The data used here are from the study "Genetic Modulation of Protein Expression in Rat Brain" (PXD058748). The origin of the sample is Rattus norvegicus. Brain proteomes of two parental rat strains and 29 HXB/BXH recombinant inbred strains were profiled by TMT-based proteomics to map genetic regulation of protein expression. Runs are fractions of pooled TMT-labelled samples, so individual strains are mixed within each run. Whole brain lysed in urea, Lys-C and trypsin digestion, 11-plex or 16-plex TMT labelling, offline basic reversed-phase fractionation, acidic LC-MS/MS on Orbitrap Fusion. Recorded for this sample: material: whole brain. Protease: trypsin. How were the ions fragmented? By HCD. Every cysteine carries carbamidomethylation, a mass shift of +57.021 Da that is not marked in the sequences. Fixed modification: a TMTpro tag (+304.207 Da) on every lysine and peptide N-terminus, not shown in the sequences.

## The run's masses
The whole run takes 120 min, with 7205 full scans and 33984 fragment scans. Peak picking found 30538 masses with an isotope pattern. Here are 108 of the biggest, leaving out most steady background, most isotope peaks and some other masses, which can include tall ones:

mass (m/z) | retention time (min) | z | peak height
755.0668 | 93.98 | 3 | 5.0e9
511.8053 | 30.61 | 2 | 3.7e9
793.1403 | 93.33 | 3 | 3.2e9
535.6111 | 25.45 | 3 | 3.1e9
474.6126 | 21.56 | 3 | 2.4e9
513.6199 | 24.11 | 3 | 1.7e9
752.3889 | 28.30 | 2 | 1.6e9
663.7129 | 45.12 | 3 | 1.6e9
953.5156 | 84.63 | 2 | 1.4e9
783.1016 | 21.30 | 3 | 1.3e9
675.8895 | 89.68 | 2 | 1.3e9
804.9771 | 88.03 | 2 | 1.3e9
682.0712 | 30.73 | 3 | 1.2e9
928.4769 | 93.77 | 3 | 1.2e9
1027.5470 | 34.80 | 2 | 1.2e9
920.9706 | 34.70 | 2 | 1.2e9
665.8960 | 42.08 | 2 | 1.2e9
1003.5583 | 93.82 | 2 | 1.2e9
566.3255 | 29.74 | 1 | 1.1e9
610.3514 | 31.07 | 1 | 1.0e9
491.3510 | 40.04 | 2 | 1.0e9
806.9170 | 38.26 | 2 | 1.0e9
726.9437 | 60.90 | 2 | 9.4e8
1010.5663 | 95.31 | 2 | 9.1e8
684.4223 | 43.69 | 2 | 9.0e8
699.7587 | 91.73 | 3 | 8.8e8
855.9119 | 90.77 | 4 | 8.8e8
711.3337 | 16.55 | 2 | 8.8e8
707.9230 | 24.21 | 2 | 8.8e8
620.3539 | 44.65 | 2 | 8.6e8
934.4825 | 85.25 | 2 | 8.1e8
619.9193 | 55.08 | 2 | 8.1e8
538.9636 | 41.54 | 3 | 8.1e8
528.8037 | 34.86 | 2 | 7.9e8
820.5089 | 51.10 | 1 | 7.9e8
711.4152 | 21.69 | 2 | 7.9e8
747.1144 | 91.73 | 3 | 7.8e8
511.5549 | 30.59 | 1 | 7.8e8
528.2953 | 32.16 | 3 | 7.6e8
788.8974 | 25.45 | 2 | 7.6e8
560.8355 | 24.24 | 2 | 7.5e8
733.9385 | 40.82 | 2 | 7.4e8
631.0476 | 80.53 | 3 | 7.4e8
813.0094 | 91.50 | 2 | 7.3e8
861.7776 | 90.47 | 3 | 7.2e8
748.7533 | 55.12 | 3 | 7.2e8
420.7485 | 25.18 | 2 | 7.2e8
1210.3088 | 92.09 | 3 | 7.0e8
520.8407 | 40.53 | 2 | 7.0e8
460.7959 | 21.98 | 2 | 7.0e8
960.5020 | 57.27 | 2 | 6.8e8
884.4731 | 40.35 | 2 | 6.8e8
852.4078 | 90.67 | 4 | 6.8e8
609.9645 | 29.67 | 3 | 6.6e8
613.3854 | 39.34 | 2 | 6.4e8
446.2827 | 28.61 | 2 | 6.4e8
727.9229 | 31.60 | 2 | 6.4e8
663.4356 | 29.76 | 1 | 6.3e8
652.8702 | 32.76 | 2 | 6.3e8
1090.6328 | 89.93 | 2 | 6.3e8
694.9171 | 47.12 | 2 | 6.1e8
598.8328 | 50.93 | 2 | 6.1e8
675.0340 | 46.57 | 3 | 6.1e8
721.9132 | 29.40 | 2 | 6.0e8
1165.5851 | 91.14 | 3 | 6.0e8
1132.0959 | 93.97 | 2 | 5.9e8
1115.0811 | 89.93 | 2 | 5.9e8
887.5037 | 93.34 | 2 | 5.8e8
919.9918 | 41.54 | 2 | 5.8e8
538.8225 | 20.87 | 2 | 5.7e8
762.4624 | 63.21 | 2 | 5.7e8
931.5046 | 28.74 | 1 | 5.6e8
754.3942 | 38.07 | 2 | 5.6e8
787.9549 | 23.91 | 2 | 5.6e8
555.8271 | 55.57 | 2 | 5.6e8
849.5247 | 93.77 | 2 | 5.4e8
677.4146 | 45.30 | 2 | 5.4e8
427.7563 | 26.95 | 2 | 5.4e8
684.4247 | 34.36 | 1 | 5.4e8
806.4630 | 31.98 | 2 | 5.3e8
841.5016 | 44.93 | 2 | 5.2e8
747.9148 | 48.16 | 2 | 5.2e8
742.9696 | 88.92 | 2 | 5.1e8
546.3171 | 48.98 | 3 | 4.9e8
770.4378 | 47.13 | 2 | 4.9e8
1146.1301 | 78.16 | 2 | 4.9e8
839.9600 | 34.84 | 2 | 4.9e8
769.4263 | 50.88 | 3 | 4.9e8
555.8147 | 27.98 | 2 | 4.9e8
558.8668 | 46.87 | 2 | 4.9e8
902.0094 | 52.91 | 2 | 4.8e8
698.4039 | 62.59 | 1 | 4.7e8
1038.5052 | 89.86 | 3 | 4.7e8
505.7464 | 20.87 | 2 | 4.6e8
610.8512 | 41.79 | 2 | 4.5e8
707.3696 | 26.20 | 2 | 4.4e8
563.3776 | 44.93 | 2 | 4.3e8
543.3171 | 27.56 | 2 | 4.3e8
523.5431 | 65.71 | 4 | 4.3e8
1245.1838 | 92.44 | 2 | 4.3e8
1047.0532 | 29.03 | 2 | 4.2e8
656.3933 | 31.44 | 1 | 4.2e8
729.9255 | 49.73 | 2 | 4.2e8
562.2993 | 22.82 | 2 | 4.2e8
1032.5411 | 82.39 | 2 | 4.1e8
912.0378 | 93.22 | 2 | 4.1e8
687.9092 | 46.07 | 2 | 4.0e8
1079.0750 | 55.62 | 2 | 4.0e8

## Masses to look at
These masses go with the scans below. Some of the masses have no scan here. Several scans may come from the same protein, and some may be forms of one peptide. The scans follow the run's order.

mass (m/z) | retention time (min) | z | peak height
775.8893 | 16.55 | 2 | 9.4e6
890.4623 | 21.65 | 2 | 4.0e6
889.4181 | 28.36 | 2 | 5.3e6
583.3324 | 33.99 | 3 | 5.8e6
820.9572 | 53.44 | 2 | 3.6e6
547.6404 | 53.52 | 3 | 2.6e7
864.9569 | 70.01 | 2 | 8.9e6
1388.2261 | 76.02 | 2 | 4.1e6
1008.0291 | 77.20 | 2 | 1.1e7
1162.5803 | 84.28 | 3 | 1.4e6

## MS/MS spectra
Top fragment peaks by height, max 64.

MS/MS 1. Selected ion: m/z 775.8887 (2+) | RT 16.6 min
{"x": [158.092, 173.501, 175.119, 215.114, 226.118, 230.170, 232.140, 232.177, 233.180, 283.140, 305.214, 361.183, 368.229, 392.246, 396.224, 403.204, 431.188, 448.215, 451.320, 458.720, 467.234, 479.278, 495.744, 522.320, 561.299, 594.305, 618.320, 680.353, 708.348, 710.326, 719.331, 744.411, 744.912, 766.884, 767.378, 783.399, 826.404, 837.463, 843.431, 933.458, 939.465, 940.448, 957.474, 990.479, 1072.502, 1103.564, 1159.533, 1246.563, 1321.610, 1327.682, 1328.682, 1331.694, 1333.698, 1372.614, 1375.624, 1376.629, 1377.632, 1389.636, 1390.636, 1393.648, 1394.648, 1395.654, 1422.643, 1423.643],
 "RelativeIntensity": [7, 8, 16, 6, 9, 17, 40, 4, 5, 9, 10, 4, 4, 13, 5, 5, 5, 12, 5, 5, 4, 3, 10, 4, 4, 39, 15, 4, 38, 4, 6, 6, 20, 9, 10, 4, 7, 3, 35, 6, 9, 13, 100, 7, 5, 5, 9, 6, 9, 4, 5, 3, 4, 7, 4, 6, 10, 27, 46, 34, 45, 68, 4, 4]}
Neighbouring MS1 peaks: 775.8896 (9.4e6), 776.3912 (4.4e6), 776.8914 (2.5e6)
Candidate peptides: {"SSDNPQGLSEGR": "99%"}
Protein: Microtubule-associated protein (Map2, A0A8I6GHK9)
Assigned peaks: 158.092: y1-17 | 175.119: y1 | 215.114: y2-17 | 226.118: PQ internal | 232.140: y2 | 283.140: PQG internal | 305.214: tag ion | 361.183: y3 | 392.246: b1 | 396.224: PQGL internal | 431.188: y4-17 | 448.215: y4 | 479.278: b2 | 561.299: y5 | 594.305: b3 | 618.320: y6 | 680.353: a4 | 708.348: b4 | 766.884: precursor-18(2+) | 767.378: precursor-17(2+) | 826.404: y8-17 | 843.431: y8 | 933.458: b6 | 939.465: y9-18 | 940.448: y9-17 | 957.474: y9 | 990.479: b7 | 1072.502: y10 | 1103.564: b8 | 1159.533: y11

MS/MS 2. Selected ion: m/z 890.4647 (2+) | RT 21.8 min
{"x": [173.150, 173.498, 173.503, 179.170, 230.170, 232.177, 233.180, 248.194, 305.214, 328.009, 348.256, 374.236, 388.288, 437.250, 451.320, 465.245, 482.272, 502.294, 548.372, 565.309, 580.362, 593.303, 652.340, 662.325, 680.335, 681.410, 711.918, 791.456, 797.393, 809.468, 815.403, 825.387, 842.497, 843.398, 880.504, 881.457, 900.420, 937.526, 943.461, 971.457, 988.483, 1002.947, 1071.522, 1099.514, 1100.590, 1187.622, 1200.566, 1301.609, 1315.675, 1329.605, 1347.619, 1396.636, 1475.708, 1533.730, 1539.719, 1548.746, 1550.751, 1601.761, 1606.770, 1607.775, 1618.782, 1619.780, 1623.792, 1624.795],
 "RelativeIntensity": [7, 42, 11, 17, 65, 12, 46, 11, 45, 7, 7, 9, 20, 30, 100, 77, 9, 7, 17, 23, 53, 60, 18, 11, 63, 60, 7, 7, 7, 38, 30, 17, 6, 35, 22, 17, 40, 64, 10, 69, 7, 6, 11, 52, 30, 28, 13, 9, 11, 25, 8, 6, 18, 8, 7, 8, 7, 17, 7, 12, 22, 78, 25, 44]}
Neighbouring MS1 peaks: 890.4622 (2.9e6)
Candidate peptides: {"CQSYGAQTEK": "99%"}
Protein: Huntingtin-associated protein 1 (Hap1, P54256)
Assigned peaks: 305.214: tag ion | 437.250: a1 | 451.320: y1 | 465.245: b1 | 565.309: a2 | 580.362: y2 | 593.303: b2 | 652.340: a3 | 662.325: b3-18 | 680.335: b3 | 681.410: y3 | 791.456: y4-18 | 809.468: y4 | 815.403: a4 | 825.387: b4-18 | 843.398: b4 | 880.504: y5 | 881.457: precursor-18(2+) | 900.420: b5 | 937.526: y6 | 943.461: a6 | 971.457: b6 | 1071.522: a7 | 1099.514: b7 | 1100.590: y7 | 1187.622: y8 | 1200.566: b8 | 1301.609: a9 | 1315.675: y9 | 1329.605: b9

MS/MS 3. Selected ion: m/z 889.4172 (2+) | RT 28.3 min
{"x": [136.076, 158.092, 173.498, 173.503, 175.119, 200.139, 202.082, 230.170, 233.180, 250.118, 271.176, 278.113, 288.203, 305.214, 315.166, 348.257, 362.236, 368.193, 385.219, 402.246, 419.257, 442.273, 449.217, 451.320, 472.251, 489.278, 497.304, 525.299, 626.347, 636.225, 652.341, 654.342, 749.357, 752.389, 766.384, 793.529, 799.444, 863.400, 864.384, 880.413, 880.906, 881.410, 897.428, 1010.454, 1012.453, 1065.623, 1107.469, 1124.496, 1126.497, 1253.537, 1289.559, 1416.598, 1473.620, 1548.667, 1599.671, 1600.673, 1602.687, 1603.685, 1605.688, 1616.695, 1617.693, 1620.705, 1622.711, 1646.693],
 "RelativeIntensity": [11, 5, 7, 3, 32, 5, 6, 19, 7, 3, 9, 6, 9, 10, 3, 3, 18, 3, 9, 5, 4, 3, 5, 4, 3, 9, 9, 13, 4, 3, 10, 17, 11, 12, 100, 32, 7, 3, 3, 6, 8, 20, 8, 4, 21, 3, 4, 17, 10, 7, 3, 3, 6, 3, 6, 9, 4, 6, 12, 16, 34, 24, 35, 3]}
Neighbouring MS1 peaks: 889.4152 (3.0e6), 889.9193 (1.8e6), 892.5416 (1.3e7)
Candidate peptides: {"GYENEDNYSNIR": "99%"}
Protein: Phosphatidylinositol-3,5-bisphosphate 3-phosphatase MTMR6 (Mtmr6, A0A0G2JXT6)
Assigned peaks: 136.076: imm Y | 158.092: y1-17 | 175.119: y1 | 202.082: SN internal | 250.118: NY-28 internal | 271.176: y2-17 | 278.113: NY internal | 288.203: y2 | 305.214: tag ion | 315.166: SNI internal | 362.236: b1 | 385.219: y3-17 | 402.246: y3 | 472.251: y4-17 | 489.278: y4 | 497.304: a2 | 525.299: b2 | 626.347: a3 | 652.341: y5 | 654.342: b3 | 749.357: y6-17 | 766.384: y6 | 863.400: y7-18 | 864.384: y7-17 | 880.413: precursor-18(2+) | 880.906: precursor-17(2+) | 881.410: y7 | 897.428: b5 | 1010.454: y8 | 1012.453: b6 | 1107.469: y9-17 | 1124.496: y9 | 1126.497: b7 | 1253.537: y10 | 1289.559: b8 | 1416.598: y11 | 1473.620: b10-17

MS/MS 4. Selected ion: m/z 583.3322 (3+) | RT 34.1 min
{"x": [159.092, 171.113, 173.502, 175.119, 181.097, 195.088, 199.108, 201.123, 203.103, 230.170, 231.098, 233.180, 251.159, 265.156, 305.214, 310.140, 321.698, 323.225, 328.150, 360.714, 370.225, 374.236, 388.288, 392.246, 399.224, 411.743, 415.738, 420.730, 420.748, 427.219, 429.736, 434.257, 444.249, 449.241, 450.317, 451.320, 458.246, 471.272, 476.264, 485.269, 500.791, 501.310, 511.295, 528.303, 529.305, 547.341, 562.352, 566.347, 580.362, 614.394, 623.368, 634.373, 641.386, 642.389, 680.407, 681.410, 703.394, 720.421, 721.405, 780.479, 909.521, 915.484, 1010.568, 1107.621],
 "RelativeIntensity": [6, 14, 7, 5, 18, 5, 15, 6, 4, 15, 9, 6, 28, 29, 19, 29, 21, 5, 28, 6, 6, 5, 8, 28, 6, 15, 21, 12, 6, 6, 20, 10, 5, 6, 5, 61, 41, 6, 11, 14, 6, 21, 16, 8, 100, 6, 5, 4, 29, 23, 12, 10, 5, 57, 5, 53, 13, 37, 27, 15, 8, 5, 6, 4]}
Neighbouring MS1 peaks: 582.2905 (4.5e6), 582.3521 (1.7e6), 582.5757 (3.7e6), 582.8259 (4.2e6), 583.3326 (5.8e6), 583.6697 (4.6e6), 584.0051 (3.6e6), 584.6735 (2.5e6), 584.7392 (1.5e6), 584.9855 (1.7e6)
Candidate peptides: {"EISSHGLPGDK": "99%"}
Protein: Dystonin (Dst, A0A8I5ZQD4)
Assigned peaks: 305.214: tag ion | 360.714: y4(2+) | 420.730: b5-18(2+) | 429.736: b5(2+) | 434.257: b1 | 449.241: b6-18(2+) | 451.320: y1 | 458.246: b6(2+) | 547.341: b2 | 566.347: y2 | 623.368: y3 | 634.373: b3 | 703.394: b4-18 | 720.421: y4 | 721.405: b4 | 915.484: b6 | 1010.568: b7-18 | 1107.621: b8-18

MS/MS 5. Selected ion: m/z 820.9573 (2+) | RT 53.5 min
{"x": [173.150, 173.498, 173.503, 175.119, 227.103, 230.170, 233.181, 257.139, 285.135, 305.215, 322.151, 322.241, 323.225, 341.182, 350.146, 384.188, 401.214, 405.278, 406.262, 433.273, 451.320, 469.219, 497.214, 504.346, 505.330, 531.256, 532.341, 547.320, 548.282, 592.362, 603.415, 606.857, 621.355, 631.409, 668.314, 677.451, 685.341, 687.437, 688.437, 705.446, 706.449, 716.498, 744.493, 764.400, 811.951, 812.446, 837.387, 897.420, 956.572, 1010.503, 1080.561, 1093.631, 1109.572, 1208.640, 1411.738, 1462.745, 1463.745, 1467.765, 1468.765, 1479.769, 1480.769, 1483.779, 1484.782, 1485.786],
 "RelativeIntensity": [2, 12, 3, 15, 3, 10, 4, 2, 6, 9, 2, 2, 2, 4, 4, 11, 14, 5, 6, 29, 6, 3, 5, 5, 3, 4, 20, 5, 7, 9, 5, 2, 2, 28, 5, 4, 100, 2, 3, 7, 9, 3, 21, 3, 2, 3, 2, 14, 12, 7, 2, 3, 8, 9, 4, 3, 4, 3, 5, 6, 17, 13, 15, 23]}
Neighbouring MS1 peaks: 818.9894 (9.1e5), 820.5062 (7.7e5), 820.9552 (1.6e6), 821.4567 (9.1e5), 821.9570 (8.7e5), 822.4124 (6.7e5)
Candidate peptides: {"QVVLPDHFPER": "99%"}
Protein: Potassium channel tetramerization domain containing 16 (Kctd16, A0ABK0M5I7)
Assigned peaks: 175.119: y1 | 227.103: PE internal | 257.139: HF-28 internal | 285.135: HF internal | 305.215: tag ion | 350.146: PDH internal | 384.188: y3-17 | 401.214: y3 | 405.278: a1 | 433.273: b1 | 497.214: PDHF internal | 504.346: a2 | 531.256: y4-17 | 532.341: b2 | 547.320: b7(2+) | 548.282: y4 | 603.415: a3 | 631.409: b3 | 668.314: y5-17 | 685.341: y5 | 716.498: a4 | 744.493: b4 | 811.951: precursor-18(2+) | 812.446: precursor-17(2+) | 897.420: y7 | 956.572: b6 | 1010.503: y8 | 1093.631: b7 | 1109.572: y9 | 1208.640: y10

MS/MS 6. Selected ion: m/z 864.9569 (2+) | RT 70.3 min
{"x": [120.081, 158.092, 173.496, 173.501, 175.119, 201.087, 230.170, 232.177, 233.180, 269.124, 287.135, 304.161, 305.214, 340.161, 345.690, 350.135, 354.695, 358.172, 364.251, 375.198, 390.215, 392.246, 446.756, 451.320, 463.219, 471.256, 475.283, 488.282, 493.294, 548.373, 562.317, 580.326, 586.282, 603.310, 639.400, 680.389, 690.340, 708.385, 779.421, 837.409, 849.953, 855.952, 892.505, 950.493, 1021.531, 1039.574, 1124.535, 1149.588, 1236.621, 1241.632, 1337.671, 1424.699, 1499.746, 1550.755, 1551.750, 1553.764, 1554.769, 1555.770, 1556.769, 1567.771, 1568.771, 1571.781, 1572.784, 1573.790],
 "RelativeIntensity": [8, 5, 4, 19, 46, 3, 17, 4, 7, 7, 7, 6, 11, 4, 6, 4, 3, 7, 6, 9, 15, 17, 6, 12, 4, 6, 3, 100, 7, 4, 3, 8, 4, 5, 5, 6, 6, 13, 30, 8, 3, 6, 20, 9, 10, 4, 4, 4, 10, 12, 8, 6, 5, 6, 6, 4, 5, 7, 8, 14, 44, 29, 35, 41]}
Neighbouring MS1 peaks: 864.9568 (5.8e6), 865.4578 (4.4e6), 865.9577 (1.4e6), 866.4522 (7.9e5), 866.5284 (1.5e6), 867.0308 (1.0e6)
Candidate peptides: {"STSQALFSDLAER": "99%"}
Protein: Calcium uptake protein 3, mitochondrial (Micu3, A0A8I6A2H6)
Assigned peaks: 120.081: imm F | 158.092: y1-17 | 175.119: y1 | 201.087: AE internal | 287.135: y2-17 | 304.161: y2 | 305.214: tag ion | 350.135: FSD internal | 358.172: y3-17 | 364.251: a1 | 375.198: y3 | 392.246: b1 | 463.219: LFSD internal | 471.256: y4-17 | 475.283: b2-18 | 488.282: y4 | 493.294: b2 | 562.317: b3-18 | 580.326: b3 | 586.282: y5-17 | 603.310: y5 | 680.389: a4 | 690.340: y6 | 708.385: b4 | 779.421: b5 | 837.409: y7 | 855.952: precursor-18(2+) | 892.505: b6 | 950.493: y8 | 1021.531: y9 | 1039.574: b7 | 1149.588: y10 | 1236.621: y11 | 1241.632: b9 | 1337.671: y12

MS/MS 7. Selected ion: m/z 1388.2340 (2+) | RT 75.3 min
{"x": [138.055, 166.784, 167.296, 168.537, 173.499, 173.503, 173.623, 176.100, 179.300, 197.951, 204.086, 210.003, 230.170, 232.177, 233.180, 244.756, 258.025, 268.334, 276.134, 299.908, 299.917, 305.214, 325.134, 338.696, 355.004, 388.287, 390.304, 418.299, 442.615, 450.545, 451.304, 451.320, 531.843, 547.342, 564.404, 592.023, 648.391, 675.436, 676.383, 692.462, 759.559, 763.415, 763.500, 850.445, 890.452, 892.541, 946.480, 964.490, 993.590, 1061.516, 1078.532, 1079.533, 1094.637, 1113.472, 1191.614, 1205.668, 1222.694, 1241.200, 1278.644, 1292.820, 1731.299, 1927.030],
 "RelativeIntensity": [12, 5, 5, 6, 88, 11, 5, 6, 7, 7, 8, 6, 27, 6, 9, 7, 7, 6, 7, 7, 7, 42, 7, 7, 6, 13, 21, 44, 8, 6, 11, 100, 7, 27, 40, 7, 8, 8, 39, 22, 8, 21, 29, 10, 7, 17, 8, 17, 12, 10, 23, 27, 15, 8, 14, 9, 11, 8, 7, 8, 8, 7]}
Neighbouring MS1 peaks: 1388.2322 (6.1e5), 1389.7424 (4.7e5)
Candidate peptides: {"LEESSNNLSQFQTTEAQLK": "99%"}
Protein: Dystonin (Dst, A0A8I5ZQD4)
Assigned peaks: 276.134: QF internal | 305.214: tag ion | 390.304: a1 | 418.299: b1 | 451.320: y1 | 547.342: b2 | 564.404: y2 | 648.391: a3 | 675.436: y3-17 | 676.383: b3 | 692.462: y3 | 763.415: b4 | 763.500: y4 | 850.445: b5 | 892.541: y5 | 946.480: b6-18 | 964.490: b6 | 993.590: y6 | 1061.516: b7-17 | 1078.532: b7 | 1079.533: b7+i | 1094.637: y7 | 1191.614: b8 | 1205.668: y8-17 | 1222.694: y8 | 1278.644: b9

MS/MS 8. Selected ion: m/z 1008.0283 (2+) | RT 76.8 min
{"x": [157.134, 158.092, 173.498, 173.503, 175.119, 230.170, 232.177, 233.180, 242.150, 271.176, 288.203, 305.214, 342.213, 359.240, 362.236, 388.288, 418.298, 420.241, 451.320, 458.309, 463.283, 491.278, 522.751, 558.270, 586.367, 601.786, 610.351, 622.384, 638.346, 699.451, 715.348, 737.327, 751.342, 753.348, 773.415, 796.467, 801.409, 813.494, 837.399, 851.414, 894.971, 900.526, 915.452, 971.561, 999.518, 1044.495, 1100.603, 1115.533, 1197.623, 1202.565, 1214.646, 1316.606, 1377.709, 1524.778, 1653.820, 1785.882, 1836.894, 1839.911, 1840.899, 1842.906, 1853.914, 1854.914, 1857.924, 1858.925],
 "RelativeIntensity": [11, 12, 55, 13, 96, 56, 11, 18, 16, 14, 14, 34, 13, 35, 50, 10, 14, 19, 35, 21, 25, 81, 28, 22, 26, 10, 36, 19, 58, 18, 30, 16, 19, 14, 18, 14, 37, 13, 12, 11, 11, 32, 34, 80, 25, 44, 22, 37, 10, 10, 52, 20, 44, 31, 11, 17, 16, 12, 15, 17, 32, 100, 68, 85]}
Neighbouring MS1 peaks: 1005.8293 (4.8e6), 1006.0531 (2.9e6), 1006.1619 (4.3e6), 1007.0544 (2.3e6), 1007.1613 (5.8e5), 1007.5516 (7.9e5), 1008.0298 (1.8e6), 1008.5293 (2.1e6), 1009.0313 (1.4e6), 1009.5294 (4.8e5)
Candidate peptides: {"GEFYNEASNLQVAIR": "99%"}
Protein: NADH dehydrogenase [ubiquinone] flavoprotein 1, mitochondrial (Ndufv1, A0A8I6ALF5)
Assigned peaks: 158.092: y1-17 | 175.119: y1 | 242.150: LQ internal | 271.176: y2-17 | 288.203: y2 | 305.214: tag ion | 342.213: y3-17 | 359.240: y3 | 362.236: b1 | 458.309: y4 | 463.283: a2 | 491.278: b2 | 586.367: y5 | 610.351: a3 | 638.346: b3 | 699.451: y6 | 773.415: a4 | 796.467: y7-17 | 801.409: b4 | 813.494: y7 | 900.526: y8 | 915.452: b5 | 971.561: y9 | 999.518: precursor-17(2+) | 1044.495: b6 | 1100.603: y10 | 1115.533: b7 | 1197.623: y11-17 | 1202.565: b8 | 1214.646: y11 | 1316.606: b9 | 1377.709: y12 | 1524.778: y13 | 1653.820: y14

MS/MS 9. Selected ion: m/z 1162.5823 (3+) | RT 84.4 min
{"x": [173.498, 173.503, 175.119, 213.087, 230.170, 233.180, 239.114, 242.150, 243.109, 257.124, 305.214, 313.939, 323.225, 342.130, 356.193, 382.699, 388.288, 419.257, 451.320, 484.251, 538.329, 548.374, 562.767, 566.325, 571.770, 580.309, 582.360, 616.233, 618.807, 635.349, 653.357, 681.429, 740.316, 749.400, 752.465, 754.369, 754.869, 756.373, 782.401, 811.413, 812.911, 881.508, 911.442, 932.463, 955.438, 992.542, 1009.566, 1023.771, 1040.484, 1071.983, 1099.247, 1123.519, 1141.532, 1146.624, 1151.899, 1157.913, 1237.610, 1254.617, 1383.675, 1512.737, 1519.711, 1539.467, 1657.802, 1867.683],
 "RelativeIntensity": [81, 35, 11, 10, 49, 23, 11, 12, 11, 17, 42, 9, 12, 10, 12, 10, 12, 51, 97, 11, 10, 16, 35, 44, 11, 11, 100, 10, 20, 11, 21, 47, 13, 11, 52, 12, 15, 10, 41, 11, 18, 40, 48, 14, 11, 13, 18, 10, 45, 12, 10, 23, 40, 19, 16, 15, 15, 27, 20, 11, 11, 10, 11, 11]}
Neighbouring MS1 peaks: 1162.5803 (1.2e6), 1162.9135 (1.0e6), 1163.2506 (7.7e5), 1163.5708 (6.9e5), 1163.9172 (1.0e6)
Candidate peptides: {"NFSEEETLQQLNQLNSCHQEAVMK": "99%"}
Protein: COMM domain containing 8 (Commd8, B0K015)
Assigned peaks: 242.150: LQ internal | 243.109: NQ internal | 257.124: QQ internal | 305.214: tag ion | 356.193: QLN internal | 419.257: b1 | 451.320: y1 | 484.251: QQLN internal | 538.329: a2 | 566.325: b2 | 582.360: y2 | 635.349: b3-18 | 653.357: b3 | 681.429: y3 | 752.465: y4 | 754.369: y10(2+) | 754.869: y10(2+)+i | 782.401: b4 | 881.508: y5 | 911.442: b5 | 992.542: y6-17 | 1009.566: y6 | 1040.484: b6 | 1123.519: b7-18 | 1141.532: b7 | 1146.624: y7 | 1254.617: b8

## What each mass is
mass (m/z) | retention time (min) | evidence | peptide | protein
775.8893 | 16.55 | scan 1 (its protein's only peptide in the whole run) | SSDNPQGLSEGR | Map2 (rests on one peptide)
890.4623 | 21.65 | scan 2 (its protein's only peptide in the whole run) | CQSYGAQTEK | Hap1 (rests on one peptide)
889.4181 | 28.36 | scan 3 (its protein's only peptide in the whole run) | GYENEDNYSNIR | Mtmr6 (rests on one peptide)
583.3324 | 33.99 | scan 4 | EISSHGLPGDK | Dst
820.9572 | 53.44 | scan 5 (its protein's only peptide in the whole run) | QVVLPDHFPER | Kctd16 (rests on one peptide)
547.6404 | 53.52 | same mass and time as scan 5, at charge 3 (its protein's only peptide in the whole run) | QVVLPDHFPER | Kctd16 (rests on one peptide)
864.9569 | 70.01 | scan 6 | STSQALFSDLAER | Micu3
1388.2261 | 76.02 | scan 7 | LEESSNNLSQFQTTEAQLK | Dst
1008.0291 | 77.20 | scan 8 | GEFYNEASNLQVAIR | Ndufv1
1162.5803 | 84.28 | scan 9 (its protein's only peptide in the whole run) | NFSEEETLQQLNQLNSCHQEAVMK | Commd8 (rests on one peptide)

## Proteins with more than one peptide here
- Scans 4 and 7: 2 peptides of Dystonin (Dst, A0A8I5ZQD4). These scans cover residues 4422-4432 and 4713-4731 of its 7701 residues.